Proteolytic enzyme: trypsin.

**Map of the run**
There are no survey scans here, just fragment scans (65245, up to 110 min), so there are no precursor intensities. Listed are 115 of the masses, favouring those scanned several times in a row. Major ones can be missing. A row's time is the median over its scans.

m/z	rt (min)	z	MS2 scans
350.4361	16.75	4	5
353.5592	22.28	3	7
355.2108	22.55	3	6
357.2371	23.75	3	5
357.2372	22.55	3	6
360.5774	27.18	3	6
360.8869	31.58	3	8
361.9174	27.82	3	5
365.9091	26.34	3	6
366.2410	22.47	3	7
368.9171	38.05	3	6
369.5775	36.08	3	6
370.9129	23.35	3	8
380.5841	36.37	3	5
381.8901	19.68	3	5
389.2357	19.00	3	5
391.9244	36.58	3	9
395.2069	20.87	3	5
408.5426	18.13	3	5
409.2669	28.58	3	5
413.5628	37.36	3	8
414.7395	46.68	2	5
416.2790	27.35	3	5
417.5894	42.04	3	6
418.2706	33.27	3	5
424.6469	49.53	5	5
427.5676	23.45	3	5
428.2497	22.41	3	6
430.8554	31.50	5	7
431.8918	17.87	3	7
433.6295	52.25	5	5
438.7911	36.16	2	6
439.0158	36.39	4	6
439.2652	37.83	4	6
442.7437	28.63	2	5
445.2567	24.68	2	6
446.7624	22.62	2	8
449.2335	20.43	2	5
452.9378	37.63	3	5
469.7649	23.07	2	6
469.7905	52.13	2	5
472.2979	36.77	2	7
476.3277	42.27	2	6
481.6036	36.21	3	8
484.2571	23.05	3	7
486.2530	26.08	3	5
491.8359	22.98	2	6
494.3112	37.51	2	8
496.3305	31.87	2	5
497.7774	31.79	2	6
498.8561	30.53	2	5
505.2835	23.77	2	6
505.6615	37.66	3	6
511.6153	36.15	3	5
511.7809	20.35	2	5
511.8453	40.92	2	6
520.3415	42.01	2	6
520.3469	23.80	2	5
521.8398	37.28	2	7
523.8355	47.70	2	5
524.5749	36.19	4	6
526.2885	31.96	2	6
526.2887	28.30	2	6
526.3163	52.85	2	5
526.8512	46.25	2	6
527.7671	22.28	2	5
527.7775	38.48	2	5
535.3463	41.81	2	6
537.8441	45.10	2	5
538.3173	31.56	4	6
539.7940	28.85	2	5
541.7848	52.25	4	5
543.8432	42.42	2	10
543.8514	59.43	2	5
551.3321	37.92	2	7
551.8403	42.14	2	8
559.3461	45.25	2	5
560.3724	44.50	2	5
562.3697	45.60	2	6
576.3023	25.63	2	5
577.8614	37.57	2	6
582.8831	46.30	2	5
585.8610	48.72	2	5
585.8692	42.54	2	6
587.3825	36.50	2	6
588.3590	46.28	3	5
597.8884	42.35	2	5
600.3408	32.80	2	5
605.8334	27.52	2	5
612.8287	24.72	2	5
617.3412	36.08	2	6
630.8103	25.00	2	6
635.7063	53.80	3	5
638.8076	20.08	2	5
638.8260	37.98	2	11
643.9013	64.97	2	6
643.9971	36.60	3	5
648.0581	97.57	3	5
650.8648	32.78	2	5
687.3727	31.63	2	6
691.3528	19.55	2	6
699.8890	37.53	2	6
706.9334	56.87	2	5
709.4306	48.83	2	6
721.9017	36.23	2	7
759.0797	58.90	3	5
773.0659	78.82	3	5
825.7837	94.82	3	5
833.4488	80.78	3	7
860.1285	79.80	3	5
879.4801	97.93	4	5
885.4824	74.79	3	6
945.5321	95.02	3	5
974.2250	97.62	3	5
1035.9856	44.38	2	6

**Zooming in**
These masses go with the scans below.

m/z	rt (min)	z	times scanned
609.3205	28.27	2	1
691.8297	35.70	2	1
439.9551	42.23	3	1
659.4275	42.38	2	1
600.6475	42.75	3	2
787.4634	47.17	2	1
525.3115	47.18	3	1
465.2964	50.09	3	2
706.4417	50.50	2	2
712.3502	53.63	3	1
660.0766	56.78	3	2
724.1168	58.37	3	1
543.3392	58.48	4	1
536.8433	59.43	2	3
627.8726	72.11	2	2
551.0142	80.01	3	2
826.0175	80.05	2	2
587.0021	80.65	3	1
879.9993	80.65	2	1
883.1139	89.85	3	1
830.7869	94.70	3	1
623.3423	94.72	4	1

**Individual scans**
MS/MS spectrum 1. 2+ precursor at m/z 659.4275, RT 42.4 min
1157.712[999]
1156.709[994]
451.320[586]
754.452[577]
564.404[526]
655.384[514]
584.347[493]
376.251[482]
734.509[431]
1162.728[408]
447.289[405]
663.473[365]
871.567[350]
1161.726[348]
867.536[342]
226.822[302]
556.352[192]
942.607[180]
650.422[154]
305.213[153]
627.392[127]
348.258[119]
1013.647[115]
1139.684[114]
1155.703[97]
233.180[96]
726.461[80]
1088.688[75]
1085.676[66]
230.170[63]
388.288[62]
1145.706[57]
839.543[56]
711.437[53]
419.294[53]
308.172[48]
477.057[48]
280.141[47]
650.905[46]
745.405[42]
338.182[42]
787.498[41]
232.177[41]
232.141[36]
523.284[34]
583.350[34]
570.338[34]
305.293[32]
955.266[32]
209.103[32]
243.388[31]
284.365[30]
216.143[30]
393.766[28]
Match: [TMTpro]-AAHAVLK[TMTpro], 0.99
Identified fragments:
m/z 209.103: AH internal
m/z 280.141: AHA internal
m/z 305.213: cleaved tag
m/z 308.172: HAV internal
m/z 348.258: a1
m/z 376.251: b1
m/z 419.294: a2
m/z 447.289: b2
m/z 451.320: y1
m/z 556.352: a3
m/z 564.404: y2
m/z 584.347: b3
m/z 627.392: a4
m/z 650.422: precursor-H2O²⁺
m/z 655.384: b4
m/z 663.473: y3
m/z 726.461: a5
m/z 734.509: y4
m/z 754.452: b5
m/z 839.543: a6
m/z 867.536: b6
m/z 871.567: y5
m/z 942.607: y6

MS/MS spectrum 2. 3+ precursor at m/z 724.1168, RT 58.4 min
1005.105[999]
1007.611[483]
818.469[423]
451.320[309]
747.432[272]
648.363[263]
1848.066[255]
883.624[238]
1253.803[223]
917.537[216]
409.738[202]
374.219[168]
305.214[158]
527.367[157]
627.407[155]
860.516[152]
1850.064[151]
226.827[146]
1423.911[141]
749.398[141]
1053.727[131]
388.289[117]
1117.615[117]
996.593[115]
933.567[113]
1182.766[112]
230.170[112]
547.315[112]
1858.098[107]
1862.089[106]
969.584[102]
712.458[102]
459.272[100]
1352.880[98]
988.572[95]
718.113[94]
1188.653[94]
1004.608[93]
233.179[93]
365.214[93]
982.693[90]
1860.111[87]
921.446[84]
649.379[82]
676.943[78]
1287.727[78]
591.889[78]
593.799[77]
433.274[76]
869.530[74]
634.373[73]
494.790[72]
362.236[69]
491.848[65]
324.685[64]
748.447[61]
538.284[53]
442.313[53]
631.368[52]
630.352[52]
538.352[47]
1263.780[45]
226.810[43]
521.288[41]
Match: [TMTpro]-GANTVAVAEAVK[TMTpro]K[TMTpro], 0.99
Identified fragments:
m/z 305.214: cleaved tag
m/z 362.236: b1
m/z 433.274: b2
m/z 442.313: y2²⁺
m/z 451.320: y1
m/z 491.848: y3²⁺
m/z 527.367: y4²⁺
m/z 547.315: b3
m/z 591.889: y5²⁺
m/z 627.407: y6²⁺
m/z 630.352: b4-H2O
m/z 648.363: b4
m/z 676.943: y7²⁺
m/z 712.458: y8²⁺
m/z 718.113: precursor-H2O³⁺
m/z 747.432: b5
m/z 818.469: b6
m/z 860.516: b12²⁺
m/z 883.624: y2
m/z 917.537: b7
m/z 982.693: y3
m/z 988.572: b8
m/z 1053.727: y4
m/z 1117.615: b9
m/z 1182.766: y5
m/z 1188.653: b10
m/z 1253.803: y6
m/z 1287.727: b11
m/z 1352.880: y7
m/z 1423.911: y8

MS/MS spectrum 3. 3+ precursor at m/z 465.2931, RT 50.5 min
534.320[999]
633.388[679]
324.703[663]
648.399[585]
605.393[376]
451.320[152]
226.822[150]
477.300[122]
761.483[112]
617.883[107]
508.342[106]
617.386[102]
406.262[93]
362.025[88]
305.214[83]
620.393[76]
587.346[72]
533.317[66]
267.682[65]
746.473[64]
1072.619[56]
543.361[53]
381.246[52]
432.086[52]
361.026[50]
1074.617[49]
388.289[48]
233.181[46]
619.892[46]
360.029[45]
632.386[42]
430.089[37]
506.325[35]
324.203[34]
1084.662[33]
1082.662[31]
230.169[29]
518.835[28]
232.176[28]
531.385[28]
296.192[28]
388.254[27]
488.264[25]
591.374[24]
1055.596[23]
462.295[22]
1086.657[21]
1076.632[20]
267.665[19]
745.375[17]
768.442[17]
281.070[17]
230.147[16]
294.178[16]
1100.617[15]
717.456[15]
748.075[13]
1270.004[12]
Match: [TMTpro]-TAGVIGT[Dehydrated]GK[TMTpro], 0.90
Identified fragments:
m/z 296.192: y3²⁺
m/z 305.214: cleaved tag
m/z 324.703: y4²⁺
m/z 381.246: y5²⁺
m/z 406.262: b1
m/z 451.320: y1
m/z 477.300: b2
m/z 506.325: a3
m/z 508.342: y2
m/z 534.320: b3
m/z 591.374: y3
m/z 605.393: a4
m/z 633.388: b4
m/z 648.399: y4
m/z 746.473: b5
m/z 761.483: y5

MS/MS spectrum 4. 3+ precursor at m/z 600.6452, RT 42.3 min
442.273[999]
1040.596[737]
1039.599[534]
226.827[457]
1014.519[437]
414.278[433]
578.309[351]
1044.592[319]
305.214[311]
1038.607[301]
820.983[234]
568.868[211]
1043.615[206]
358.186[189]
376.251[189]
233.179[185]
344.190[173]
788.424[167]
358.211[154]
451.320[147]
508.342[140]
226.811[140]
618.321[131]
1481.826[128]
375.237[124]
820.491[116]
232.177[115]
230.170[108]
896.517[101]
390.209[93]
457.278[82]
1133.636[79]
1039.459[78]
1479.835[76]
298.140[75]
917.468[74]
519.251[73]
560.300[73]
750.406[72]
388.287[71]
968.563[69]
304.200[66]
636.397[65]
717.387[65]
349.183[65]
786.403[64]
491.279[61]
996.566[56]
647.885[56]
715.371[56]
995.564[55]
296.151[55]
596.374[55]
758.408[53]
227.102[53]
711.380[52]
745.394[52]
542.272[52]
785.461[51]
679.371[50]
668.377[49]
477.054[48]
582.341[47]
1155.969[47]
Match: [TMTpro]-AN[Deamidated]SHAPEAVVEGASR, 0.99
Identified fragments:
m/z 298.140: APE internal
m/z 305.214: cleaved tag
m/z 349.183: b4-H2O²⁺
m/z 358.186: b4²⁺
m/z 376.251: b1
m/z 390.209: y4
m/z 491.279: b2
m/z 519.251: y5
m/z 542.272: b8²⁺
m/z 560.300: b3-H2O
m/z 578.309: b3
m/z 618.321: y6
m/z 715.371: b4
m/z 717.387: y7
m/z 758.408: a5
m/z 786.403: b5
m/z 788.424: y8
m/z 917.468: y9
m/z 1014.519: y10

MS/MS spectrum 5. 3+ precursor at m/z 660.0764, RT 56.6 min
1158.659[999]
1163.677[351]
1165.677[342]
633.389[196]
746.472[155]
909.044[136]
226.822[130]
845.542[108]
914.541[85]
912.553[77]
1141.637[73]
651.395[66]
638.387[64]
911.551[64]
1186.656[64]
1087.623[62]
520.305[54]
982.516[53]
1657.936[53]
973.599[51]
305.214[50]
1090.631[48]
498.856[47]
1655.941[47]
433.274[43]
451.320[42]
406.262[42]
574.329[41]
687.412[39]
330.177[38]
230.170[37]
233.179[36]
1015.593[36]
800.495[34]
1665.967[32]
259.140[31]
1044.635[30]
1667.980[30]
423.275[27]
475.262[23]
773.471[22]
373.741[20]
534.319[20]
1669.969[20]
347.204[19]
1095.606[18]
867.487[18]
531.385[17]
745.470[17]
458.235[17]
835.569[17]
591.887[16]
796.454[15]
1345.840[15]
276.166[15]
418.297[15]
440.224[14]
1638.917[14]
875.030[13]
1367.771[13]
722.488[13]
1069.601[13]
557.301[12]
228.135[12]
Match: [TMTpro]-QTVYADIK[TMTpro]K[TMTpro], 0.90
Identified fragments:
m/z 305.214: cleaved tag
m/z 433.274: b1
m/z 451.320: y1
m/z 498.856: y3²⁺
m/z 534.319: b2
m/z 591.887: y5²⁺
m/z 633.389: b3
m/z 773.471: y8²⁺
m/z 796.454: b4
m/z 867.487: b5
m/z 982.516: b6
m/z 1095.606: b7
m/z 1345.840: y6

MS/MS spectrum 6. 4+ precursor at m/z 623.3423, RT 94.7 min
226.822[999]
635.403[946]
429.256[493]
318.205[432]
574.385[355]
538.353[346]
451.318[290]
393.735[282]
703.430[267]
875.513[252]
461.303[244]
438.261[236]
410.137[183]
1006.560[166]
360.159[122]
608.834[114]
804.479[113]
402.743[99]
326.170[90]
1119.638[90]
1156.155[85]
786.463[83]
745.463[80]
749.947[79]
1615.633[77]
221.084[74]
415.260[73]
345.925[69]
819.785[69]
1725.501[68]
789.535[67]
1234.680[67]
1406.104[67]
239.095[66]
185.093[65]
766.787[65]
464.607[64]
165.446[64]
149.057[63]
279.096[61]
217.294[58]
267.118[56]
Match: [TMTpro]-GVLETAMLDVMYDIPSK[TMTpro], 0.99
Identified fragments:
m/z 185.093: PS internal
m/z 279.096: YD internal
m/z 318.205: y3²⁺
m/z 326.170: DIP internal
m/z 360.159: MLD internal
m/z 410.137: MYD internal
m/z 451.318: y1
m/z 461.303: b2
m/z 538.353: y2
m/z 574.385: b3
m/z 635.403: y3
m/z 703.430: b4
m/z 786.463: b5-H2O
m/z 804.479: b5
m/z 875.513: b6
m/z 1006.560: b7
m/z 1119.638: b8

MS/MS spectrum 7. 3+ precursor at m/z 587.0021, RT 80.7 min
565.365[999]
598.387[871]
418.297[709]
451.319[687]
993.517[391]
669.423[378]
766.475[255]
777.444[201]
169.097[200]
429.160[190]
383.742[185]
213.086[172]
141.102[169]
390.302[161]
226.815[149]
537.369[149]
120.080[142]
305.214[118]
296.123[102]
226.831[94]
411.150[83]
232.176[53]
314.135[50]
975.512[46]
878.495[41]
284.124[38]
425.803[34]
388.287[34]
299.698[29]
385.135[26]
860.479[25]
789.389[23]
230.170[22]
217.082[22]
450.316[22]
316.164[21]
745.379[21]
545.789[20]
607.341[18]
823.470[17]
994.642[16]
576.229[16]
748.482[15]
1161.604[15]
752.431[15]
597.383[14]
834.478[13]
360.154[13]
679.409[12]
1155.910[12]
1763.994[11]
Match: [TMTpro]-LFPDTDPAFK[TMTpro], 0.99
Identified fragments:
m/z 120.080: Imm-F
m/z 141.102: PA-CO internal
m/z 169.097: PA internal
m/z 213.086: PD internal
m/z 217.082: DT internal
m/z 284.124: DPA internal
m/z 296.123: PDT-H2O internal
m/z 299.698: y2²⁺
m/z 305.214: cleaved tag
m/z 314.135: PDT internal
m/z 316.164: PAF internal
m/z 360.154: FPD internal
m/z 383.742: y4²⁺
m/z 390.302: a1
m/z 418.297: b1
m/z 429.160: PDTD internal
m/z 451.319: y1
m/z 537.369: a2
m/z 565.365: b2
m/z 598.387: y2
m/z 669.423: y3
m/z 766.475: y4
m/z 777.444: b4
m/z 860.479: b5-H2O
m/z 878.495: b5
m/z 975.512: b6-H2O
m/z 993.517: b6
m/z 1161.604: b8

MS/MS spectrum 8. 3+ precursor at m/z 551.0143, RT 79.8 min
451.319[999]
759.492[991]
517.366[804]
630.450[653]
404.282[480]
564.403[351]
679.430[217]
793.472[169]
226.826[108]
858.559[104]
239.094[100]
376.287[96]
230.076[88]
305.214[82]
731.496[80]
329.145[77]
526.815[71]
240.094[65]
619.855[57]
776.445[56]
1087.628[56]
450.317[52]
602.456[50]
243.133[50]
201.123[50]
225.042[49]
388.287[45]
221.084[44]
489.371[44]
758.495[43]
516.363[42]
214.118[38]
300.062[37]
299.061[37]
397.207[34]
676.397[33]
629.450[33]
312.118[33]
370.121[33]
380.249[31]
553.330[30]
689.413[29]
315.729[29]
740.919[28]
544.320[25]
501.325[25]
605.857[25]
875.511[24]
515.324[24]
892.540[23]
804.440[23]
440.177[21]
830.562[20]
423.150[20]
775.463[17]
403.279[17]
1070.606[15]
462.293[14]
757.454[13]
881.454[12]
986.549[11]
Match: [TMTpro]-VILEVNDLK[TMTpro], 0.99
Identified fragments:
m/z 214.118: VN internal
m/z 230.076: ND internal
m/z 243.133: LE internal
m/z 305.214: cleaved tag
m/z 329.145: VND internal
m/z 376.287: a1
m/z 404.282: b1
m/z 451.319: y1
m/z 489.371: a2
m/z 517.366: b2
m/z 564.403: y2
m/z 602.456: a3
m/z 630.450: b3
m/z 679.430: y3
m/z 731.496: a4
m/z 759.492: b4
m/z 775.463: y4-H2O
m/z 776.445: y4-NH3
m/z 793.472: y4
m/z 830.562: a5
m/z 858.559: b5
m/z 875.511: y5-NH3
m/z 892.540: y5
m/z 1070.606: b7-NH3
m/z 1087.628: b7

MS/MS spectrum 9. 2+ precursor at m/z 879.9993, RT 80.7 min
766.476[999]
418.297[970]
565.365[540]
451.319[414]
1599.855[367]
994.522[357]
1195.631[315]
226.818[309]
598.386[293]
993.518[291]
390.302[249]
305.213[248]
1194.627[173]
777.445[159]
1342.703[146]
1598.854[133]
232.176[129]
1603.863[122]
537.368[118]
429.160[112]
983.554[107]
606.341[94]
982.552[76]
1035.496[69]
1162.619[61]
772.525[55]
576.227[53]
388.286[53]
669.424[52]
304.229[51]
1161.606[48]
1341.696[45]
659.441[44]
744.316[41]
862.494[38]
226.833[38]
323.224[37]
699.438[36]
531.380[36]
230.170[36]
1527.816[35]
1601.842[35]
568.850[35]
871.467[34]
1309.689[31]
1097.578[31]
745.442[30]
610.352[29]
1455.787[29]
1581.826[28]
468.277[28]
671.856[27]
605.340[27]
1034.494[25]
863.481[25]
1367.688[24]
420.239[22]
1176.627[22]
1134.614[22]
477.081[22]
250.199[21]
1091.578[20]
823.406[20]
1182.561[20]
The same neutral mass as scan 7, at another charge and at about the same time. Shared peaks include that scan's b2, b4, b6, b8, y1, y2, y3 and y4.
Match: [TMTpro]-LFPDTDPAFK[TMTpro], 0.99
Identified fragments:
m/z 305.213: cleaved tag
m/z 390.302: a1
m/z 418.297: b1
m/z 429.160: PDTD internal
m/z 451.319: y1
m/z 537.368: a2
m/z 565.365: b2
m/z 598.386: y2
m/z 669.424: y3
m/z 766.476: y4
m/z 777.445: b4
m/z 982.552: y6
m/z 993.518: b6
m/z 994.522: b6 13C
m/z 1097.578: y7
m/z 1161.606: b8
m/z 1162.619: b8 13C
m/z 1176.627: y8-H2O
m/z 1194.627: y8
m/z 1341.696: y9

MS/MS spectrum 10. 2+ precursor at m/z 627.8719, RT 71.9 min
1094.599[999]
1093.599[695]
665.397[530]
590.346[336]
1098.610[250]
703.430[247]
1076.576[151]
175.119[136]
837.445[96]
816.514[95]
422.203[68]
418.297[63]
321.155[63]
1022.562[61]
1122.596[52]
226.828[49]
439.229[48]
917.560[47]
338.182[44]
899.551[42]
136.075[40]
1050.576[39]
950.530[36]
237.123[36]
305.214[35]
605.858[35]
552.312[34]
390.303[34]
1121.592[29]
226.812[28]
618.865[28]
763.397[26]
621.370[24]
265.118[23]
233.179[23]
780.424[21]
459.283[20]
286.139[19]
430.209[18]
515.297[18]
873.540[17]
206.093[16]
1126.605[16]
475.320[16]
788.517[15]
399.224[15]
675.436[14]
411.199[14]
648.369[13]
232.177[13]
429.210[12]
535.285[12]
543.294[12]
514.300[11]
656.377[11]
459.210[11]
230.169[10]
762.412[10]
Match: [TMTpro]-LGDIITYR, 0.99
Identified fragments:
m/z 136.075: Imm-Y
m/z 175.119: y1
m/z 237.123: TY-CO internal
m/z 265.118: TY internal
m/z 286.139: GDI internal
m/z 305.214: cleaved tag
m/z 321.155: y2-NH3
m/z 338.182: y2
m/z 390.303: a1
m/z 399.224: GDII internal
m/z 418.297: b1
m/z 422.203: y3-NH3
m/z 439.229: y3
m/z 475.320: b2
m/z 535.285: y4-NH3
m/z 552.312: y4
m/z 590.346: b3
m/z 618.865: precursor-H2O²⁺
m/z 648.369: y5-NH3
m/z 665.397: y5
m/z 675.436: a4
m/z 703.430: b4
m/z 762.412: y6-H2O
m/z 763.397: y6-NH3
m/z 780.424: y6
m/z 788.517: a5
m/z 816.514: b5
m/z 837.445: y7
m/z 899.551: b6-H2O
m/z 917.560: b6

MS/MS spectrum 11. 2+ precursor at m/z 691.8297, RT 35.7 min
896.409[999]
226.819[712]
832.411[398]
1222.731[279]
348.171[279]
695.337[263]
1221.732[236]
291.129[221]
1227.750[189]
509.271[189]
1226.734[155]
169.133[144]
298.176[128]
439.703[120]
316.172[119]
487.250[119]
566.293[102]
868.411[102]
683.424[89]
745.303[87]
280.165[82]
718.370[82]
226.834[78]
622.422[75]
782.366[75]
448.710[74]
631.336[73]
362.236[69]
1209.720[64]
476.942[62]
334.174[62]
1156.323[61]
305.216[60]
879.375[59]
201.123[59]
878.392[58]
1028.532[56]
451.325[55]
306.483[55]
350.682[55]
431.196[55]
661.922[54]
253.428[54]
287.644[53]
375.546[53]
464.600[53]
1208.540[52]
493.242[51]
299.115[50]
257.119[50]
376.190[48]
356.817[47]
Match: [TMTpro]-GM[Oxidation]GESNPVTGN, 0.99
Identified fragments:
m/z 280.165: PVT-H2O internal
m/z 291.129: y3
m/z 298.176: PVT internal
m/z 305.216: cleaved tag
m/z 362.236: b1
m/z 487.250: y5
m/z 509.271: b2
m/z 566.293: b3
m/z 631.336: b4-CH4SO
m/z 695.337: b4
m/z 718.370: b5-CH4SO
m/z 782.366: b5
m/z 832.411: b6-CH4SO
m/z 868.411: a6
m/z 878.392: b6-H2O
m/z 879.375: b6-NH3
m/z 896.409: b6
m/z 1028.532: b8-CH4SO

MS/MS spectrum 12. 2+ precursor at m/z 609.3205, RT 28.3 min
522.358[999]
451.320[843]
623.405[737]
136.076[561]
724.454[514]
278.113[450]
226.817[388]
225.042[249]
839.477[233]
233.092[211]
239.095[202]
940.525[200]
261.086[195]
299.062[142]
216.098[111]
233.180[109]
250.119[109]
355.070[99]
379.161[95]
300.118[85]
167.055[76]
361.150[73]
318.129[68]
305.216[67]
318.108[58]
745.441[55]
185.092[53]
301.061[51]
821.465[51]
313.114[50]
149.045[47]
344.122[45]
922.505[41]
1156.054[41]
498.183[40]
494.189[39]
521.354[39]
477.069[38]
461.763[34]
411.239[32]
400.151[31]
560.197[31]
Match: YNTDTTAK[TMTpro], 0.99
Identified fragments:
m/z 136.076: Imm-Y
m/z 216.098: NT internal
m/z 250.119: a2
m/z 261.086: b2-NH3
m/z 278.113: b2
m/z 300.118: TDT-H2O internal
m/z 305.216: cleaved tag
m/z 318.129: TDT internal
m/z 361.150: b3-H2O
m/z 379.161: b3
m/z 411.239: y5-H2O²⁺
m/z 451.320: y1
m/z 461.763: y6-H2O²⁺
m/z 494.189: b4
m/z 522.358: y2
m/z 623.405: y3
m/z 724.454: y4
m/z 821.465: y5-H2O
m/z 839.477: y5
m/z 940.525: y6

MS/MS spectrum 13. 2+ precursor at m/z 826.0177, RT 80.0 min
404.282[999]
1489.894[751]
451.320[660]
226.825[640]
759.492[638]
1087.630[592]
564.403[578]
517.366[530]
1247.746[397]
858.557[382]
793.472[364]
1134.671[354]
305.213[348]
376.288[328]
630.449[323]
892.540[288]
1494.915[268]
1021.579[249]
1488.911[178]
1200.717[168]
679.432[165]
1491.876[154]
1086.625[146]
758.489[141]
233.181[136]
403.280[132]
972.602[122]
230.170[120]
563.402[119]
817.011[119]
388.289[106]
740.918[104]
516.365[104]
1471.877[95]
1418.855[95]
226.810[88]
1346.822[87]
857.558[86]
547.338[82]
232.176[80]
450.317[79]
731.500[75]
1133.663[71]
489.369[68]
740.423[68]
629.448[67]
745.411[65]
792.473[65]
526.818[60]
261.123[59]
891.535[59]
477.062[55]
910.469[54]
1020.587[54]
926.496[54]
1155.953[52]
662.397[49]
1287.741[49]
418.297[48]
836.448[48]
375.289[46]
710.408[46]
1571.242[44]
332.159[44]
Same neutral mass as scan 8, in a different charge state and at about the same time. The peaks in common include that scan's b4, b5, b7, y1, y2, y3, y4 and y5.
Match: [TMTpro]-VILEVNDLK[TMTpro], 0.99
Identified fragments:
m/z 305.213: cleaved tag
m/z 376.288: a1
m/z 404.282: b1
m/z 451.320: y1
m/z 489.369: a2
m/z 517.366: b2
m/z 564.403: y2
m/z 630.449: b3
m/z 662.397: y3-NH3
m/z 679.432: y3
m/z 731.500: a4
m/z 759.492: b4
m/z 793.472: y4
m/z 817.011: precursor-H2O²⁺
m/z 858.557: b5
m/z 892.540: y5
m/z 972.602: b6
m/z 1021.579: y6
m/z 1087.630: b7
m/z 1134.671: y7
m/z 1200.717: b8
m/z 1247.746: y8

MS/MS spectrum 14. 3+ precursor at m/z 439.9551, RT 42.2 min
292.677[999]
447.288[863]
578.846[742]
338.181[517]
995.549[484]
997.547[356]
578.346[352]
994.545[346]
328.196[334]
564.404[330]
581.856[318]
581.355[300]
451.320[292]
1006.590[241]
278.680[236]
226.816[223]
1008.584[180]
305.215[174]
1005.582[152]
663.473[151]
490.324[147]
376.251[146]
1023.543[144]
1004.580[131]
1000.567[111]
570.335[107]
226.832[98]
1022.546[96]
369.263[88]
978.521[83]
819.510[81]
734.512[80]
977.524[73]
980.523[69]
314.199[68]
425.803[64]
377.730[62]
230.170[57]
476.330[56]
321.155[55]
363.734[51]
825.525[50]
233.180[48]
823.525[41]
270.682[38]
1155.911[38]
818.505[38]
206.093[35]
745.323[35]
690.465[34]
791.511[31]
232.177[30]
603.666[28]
The same neutral mass as scan 1, at another charge and at about the same time. The peaks in common include scan 1's b1, b2, y1, y2, y3 and y4.
Match: [TMTpro]-AAHAVLK[TMTpro], 0.99
Identified fragments:
m/z 292.677: b3²⁺
m/z 305.215: cleaved tag
m/z 328.196: b4²⁺
m/z 376.251: b1
m/z 377.730: b5²⁺
m/z 447.288: b2
m/z 451.320: y1
m/z 564.404: y2
m/z 663.473: y3
m/z 734.512: y4

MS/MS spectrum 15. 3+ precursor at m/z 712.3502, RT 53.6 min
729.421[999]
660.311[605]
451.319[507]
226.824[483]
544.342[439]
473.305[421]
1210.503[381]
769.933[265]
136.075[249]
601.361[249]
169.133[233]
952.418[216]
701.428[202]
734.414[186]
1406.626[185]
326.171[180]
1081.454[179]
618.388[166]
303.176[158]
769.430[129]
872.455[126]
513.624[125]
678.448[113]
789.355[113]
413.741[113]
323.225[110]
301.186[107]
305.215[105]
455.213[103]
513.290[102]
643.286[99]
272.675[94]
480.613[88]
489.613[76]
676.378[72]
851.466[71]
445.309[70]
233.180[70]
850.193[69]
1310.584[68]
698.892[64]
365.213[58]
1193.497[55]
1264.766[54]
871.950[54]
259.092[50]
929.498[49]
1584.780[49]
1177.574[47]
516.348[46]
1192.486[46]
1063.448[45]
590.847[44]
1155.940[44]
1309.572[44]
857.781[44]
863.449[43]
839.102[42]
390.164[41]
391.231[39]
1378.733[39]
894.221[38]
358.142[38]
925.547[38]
Match: [TMTpro]-PAAGQPVEEYEPMEQR, 0.99
Identified fragments:
m/z 136.075: Imm-Y
m/z 259.092: EE internal
m/z 303.176: y2
m/z 305.215: cleaved tag
m/z 326.171: PVE internal
m/z 358.142: EPM internal
m/z 390.164: YEP internal
m/z 445.309: a2
m/z 455.213: PVEE internal
m/z 473.305: b2
m/z 516.348: a3
m/z 544.342: b3
m/z 601.361: b4
m/z 643.286: y5-NH3
m/z 660.311: y5
m/z 701.428: a5
m/z 729.421: b5
m/z 789.355: y6
m/z 925.547: b7
m/z 952.418: y7
m/z 1063.448: y8-H2O
m/z 1081.454: y8
m/z 1192.486: y9-H2O
m/z 1193.497: y9-H2O 13C
m/z 1210.503: y9
m/z 1309.572: y10
m/z 1310.584: y10 13C
m/z 1406.626: y11

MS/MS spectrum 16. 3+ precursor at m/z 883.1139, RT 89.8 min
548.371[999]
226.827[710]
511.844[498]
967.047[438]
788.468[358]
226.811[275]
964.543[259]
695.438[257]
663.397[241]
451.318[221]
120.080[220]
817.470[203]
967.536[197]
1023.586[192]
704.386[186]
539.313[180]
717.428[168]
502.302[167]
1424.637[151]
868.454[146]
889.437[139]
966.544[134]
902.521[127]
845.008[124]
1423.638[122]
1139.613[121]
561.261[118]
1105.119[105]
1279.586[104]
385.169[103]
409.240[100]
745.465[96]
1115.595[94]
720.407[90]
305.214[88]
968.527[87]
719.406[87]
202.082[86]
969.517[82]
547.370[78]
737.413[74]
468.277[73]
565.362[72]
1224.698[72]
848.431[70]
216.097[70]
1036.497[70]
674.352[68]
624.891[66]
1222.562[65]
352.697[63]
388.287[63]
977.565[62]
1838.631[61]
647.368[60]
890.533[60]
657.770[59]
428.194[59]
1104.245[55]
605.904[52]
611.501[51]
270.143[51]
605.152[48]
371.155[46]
Match: [TMTpro]-AGVDGLFFLGSGGEFSQLGAEER, 0.99
Identified fragments:
m/z 120.080: Imm-F
m/z 305.214: cleaved tag
m/z 561.261: y5
m/z 647.368: b4
m/z 674.352: y6
m/z 704.386: b5
m/z 817.470: b6
m/z 889.437: y8
m/z 964.543: b7
m/z 1036.497: y9
m/z 1222.562: y11
m/z 1224.698: b9
m/z 1279.586: y12
m/z 1423.638: y14
m/z 1424.637: y14 13C

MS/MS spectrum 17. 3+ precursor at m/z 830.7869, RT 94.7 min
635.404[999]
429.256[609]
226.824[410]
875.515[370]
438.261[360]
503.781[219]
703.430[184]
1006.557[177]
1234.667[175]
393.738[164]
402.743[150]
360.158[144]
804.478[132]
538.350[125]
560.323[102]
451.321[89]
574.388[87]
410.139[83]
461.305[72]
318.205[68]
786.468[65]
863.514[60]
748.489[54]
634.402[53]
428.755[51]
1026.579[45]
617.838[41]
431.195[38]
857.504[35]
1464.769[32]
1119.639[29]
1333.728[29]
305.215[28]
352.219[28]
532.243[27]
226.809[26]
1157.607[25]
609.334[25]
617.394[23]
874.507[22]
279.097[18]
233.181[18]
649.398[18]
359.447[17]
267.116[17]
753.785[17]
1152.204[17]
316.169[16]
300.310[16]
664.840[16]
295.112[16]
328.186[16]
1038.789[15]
The same neutral mass as scan 6, at another charge and at about the same time. Recurring here: that scan's b5, b6, b7, b8, y1, y2, y3 and y3²⁺.
Match: [TMTpro]-GVLETAMLDVMYDIPSK[TMTpro], 0.99
Identified fragments:
m/z 267.116: MY-CO internal
m/z 279.097: YD internal
m/z 295.112: MY internal
m/z 305.215: cleaved tag
m/z 316.169: AML internal
m/z 318.205: y3²⁺
m/z 328.186: LDV internal
m/z 360.158: MLD internal
m/z 410.139: MYD internal
m/z 431.195: AMLD internal
m/z 451.321: y1
m/z 461.305: b2
m/z 538.350: y2
m/z 574.388: b3
m/z 617.394: y3-H2O
m/z 635.404: y3
m/z 703.430: b4
m/z 748.489: y4
m/z 786.468: b5-H2O
m/z 804.478: b5
m/z 857.504: b6-H2O
m/z 863.514: y5
m/z 875.515: b6
m/z 1006.557: b7
m/z 1026.579: y6
m/z 1119.639: b8
m/z 1234.667: b9
m/z 1333.728: b10
m/z 1464.769: b11

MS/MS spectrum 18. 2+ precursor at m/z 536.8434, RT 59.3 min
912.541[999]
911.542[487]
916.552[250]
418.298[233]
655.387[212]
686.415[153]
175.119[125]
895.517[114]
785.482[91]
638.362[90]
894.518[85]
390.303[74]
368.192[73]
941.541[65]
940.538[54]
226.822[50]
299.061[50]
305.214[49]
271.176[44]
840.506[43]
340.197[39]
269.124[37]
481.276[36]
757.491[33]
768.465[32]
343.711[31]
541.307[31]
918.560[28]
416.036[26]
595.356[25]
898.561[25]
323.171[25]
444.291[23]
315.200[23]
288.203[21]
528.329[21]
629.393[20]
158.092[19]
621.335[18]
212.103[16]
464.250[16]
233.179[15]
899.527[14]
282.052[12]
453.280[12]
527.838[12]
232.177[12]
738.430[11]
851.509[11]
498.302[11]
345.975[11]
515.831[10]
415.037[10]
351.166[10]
Match: [TMTpro]-LPNGVLR, 0.99
Identified fragments:
m/z 158.092: y1-NH3
m/z 175.119: y1
m/z 269.124: PNG internal
m/z 271.176: y2-NH3
m/z 288.203: y2
m/z 305.214: cleaved tag
m/z 368.192: PNGV internal
m/z 390.303: a1
m/z 418.298: b1
m/z 444.291: y4
m/z 481.276: PNGVL internal
m/z 527.838: precursor-H2O²⁺
m/z 528.329: precursor-NH3²⁺
m/z 541.307: y5-NH3
m/z 629.393: b3
m/z 638.362: y6-NH3
m/z 655.387: y6
m/z 686.415: b4
m/z 757.491: a5
m/z 785.482: b5
m/z 898.561: b6

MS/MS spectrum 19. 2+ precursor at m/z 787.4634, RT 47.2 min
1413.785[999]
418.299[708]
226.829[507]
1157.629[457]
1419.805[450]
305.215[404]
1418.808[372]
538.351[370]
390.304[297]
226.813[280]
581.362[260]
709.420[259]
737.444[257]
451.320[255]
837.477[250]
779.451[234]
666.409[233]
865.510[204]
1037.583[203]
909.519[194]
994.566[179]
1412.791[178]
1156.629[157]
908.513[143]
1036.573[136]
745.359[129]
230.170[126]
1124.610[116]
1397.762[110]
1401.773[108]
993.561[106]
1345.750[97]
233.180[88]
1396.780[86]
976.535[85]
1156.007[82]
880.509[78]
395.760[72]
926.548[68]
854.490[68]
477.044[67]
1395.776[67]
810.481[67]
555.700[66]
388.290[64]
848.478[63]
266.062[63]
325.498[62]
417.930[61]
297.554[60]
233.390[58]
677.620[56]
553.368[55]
Match: [TMTpro]-IYQQAQSK[TMTpro], 0.99
Identified fragments:
m/z 305.215: cleaved tag
m/z 390.304: a1
m/z 418.299: b1
m/z 451.320: y1
m/z 538.351: y2
m/z 553.368: a2
m/z 581.362: b2
m/z 666.409: y3
m/z 709.420: b3
m/z 737.444: y4
m/z 837.477: b4
m/z 848.478: y5-NH3
m/z 865.510: y5
m/z 908.513: b5
m/z 976.535: y6-NH3
m/z 993.561: y6
m/z 1036.573: b6
m/z 1156.629: y7

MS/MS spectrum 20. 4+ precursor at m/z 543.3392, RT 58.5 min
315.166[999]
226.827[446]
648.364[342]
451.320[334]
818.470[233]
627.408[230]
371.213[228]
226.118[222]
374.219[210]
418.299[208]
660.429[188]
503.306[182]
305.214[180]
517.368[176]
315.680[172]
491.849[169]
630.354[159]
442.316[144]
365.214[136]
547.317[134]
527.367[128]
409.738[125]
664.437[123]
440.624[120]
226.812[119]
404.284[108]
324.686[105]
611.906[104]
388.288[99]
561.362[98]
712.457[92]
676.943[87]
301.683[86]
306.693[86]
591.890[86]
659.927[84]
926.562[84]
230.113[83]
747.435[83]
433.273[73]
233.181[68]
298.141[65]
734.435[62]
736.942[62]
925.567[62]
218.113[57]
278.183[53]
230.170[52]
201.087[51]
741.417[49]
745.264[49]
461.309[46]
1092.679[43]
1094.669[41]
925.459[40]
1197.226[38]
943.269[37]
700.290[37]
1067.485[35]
Same neutral mass as scan 2, at another charge and at about the same time. Recurring here: scan 2's y1, y2²⁺, y3²⁺, y4²⁺, y5²⁺, y6²⁺, y7²⁺ and y8²⁺.
Match: [TMTpro]-GANTVAVAEAVK[TMTpro]K[TMTpro], 0.99
Identified fragments:
m/z 305.214: cleaved tag
m/z 315.166: NTV internal
m/z 433.273: b2
m/z 442.316: y2²⁺
m/z 451.320: y1
m/z 491.849: y3²⁺
m/z 527.367: y4²⁺
m/z 547.317: b3
m/z 591.890: y5²⁺
m/z 627.408: y6²⁺
m/z 630.354: b4-H2O
m/z 648.364: b4
m/z 676.943: y7²⁺
m/z 712.457: y8²⁺
m/z 747.435: b5
m/z 818.470: b6

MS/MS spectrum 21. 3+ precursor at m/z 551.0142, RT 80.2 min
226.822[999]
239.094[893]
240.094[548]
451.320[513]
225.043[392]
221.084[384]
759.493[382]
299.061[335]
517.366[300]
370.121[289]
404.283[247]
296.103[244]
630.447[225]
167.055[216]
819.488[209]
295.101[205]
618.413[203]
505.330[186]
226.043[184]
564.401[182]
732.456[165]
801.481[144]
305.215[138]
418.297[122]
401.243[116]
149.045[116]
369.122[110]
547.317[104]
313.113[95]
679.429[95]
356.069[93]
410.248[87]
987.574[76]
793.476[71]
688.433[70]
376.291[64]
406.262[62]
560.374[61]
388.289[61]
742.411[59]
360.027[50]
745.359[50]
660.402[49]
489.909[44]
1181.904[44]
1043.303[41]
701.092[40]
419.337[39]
The same neutral mass as scan 13, at another charge and at about the same time. The peaks in common include scan 13's b1, b2, b3, b4, y1, y2, y3 and y4.
Match: [TMTpro]-VILEVNDLK[TMTpro], 0.99
Identified fragments:
m/z 305.215: cleaved tag
m/z 376.291: a1
m/z 404.283: b1
m/z 451.320: y1
m/z 517.366: b2
m/z 564.401: y2
m/z 630.447: b3
m/z 679.429: y3
m/z 759.493: b4
m/z 793.476: y4

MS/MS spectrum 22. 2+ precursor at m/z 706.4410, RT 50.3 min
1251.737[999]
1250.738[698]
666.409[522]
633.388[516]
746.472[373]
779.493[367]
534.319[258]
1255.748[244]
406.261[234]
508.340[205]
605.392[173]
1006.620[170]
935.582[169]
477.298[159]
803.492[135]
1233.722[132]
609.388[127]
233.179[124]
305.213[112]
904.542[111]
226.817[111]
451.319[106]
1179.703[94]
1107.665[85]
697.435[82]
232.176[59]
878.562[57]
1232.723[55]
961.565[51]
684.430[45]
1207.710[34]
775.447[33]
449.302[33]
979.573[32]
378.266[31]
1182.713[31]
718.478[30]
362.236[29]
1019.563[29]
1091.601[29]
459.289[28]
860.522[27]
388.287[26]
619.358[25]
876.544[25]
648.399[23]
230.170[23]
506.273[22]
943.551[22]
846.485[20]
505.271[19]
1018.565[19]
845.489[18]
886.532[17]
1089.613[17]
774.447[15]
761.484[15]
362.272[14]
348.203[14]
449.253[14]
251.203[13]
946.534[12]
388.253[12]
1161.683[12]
Compared with scan 3, this peptide measures about 18.01 Da heavier. The peaks in common include that scan's b1, b2, b3, b4, b5, y1 and y2. Shifted by that mass: scan 3's y3 to 609.388, y4 to 666.409, y5 to 779.493.
Match: [TMTpro]-TAGVIGTGK[TMTpro], 0.99
Identified fragments:
m/z 305.213: cleaved tag
m/z 378.266: a1
m/z 406.261: b1
m/z 449.302: a2
m/z 451.319: y1
m/z 459.289: b2-H2O
m/z 477.298: b2
m/z 508.340: y2
m/z 534.319: b3
m/z 605.392: a4
m/z 609.388: y3
m/z 633.388: b4
m/z 648.399: y4-H2O
m/z 666.409: y4
m/z 697.435: precursor-H2O²⁺
m/z 718.478: a5
m/z 746.472: b5
m/z 761.484: y5-H2O
m/z 779.493: y5
m/z 803.492: b6
m/z 876.544: a7
m/z 878.562: y6
m/z 886.532: b7-H2O
m/z 904.542: b7
m/z 935.582: y7
m/z 943.551: b8-H2O
m/z 961.565: b8
m/z 1006.620: y8

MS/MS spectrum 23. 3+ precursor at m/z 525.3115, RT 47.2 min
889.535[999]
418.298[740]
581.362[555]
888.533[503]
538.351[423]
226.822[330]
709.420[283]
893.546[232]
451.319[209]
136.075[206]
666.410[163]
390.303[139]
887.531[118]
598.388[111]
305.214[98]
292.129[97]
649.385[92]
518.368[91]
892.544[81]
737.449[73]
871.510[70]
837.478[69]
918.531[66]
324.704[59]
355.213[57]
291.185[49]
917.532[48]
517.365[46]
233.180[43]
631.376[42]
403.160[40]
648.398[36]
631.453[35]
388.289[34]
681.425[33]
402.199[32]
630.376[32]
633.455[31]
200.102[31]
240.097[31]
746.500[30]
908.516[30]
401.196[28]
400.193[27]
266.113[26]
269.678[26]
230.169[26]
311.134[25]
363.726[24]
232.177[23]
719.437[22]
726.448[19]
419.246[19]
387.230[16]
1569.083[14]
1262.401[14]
Same neutral mass as scan 19, in a different charge state and at about the same time. Shared peaks include scan 19's b2, b3, b4, b5, y1, y2, y3 and y4.
Match: [TMTpro]-IYQQAQSK[TMTpro], 0.99
Identified fragments:
m/z 136.075: Imm-Y
m/z 200.102: QA internal
m/z 269.678: y2²⁺
m/z 292.129: YQ internal
m/z 305.214: cleaved tag
m/z 324.704: y3-H2O²⁺
m/z 390.303: a1
m/z 418.298: b1
m/z 451.319: y1
m/z 538.351: y2
m/z 581.362: b2
m/z 648.398: y3-H2O
m/z 649.385: y3-NH3
m/z 666.410: y3
m/z 681.425: a3
m/z 709.420: b3
m/z 719.437: y4-H2O
m/z 737.449: y4
m/z 837.478: b4
m/z 908.516: b5

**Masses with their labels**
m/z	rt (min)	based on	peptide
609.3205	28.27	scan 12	YNTDTTAK[TMTpro]
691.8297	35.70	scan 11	[TMTpro]-GM[Oxidation]GESNPVTGN
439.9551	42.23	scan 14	[TMTpro]-AAHAVLK[TMTpro]
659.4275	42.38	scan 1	[TMTpro]-AAHAVLK[TMTpro]
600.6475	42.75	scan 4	[TMTpro]-AN[Deamidated]SHAPEAVVEGASR
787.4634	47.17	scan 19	[TMTpro]-IYQQAQSK[TMTpro]
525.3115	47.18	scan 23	[TMTpro]-IYQQAQSK[TMTpro]
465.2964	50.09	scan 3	[TMTpro]-TAGVIGT[Dehydrated]GK[TMTpro]
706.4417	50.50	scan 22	[TMTpro]-TAGVIGTGK[TMTpro]
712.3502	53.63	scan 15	[TMTpro]-PAAGQPVEEYEPMEQR
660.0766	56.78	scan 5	[TMTpro]-QTVYADIK[TMTpro]K[TMTpro]
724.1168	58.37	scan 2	[TMTpro]-GANTVAVAEAVK[TMTpro]K[TMTpro]
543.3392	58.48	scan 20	[TMTpro]-GANTVAVAEAVK[TMTpro]K[TMTpro]
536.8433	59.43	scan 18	[TMTpro]-LPNGVLR
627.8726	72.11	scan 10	[TMTpro]-LGDIITYR
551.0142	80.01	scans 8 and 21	[TMTpro]-VILEVNDLK[TMTpro]
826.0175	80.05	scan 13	[TMTpro]-VILEVNDLK[TMTpro]
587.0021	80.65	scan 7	[TMTpro]-LFPDTDPAFK[TMTpro]
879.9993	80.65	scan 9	[TMTpro]-LFPDTDPAFK[TMTpro]
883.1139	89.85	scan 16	[TMTpro]-AGVDGLFFLGSGGEFSQLGAEER
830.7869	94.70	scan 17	[TMTpro]-GVLETAMLDVMYDIPSK[TMTpro]
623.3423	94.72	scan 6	[TMTpro]-GVLETAMLDVMYDIPSK[TMTpro]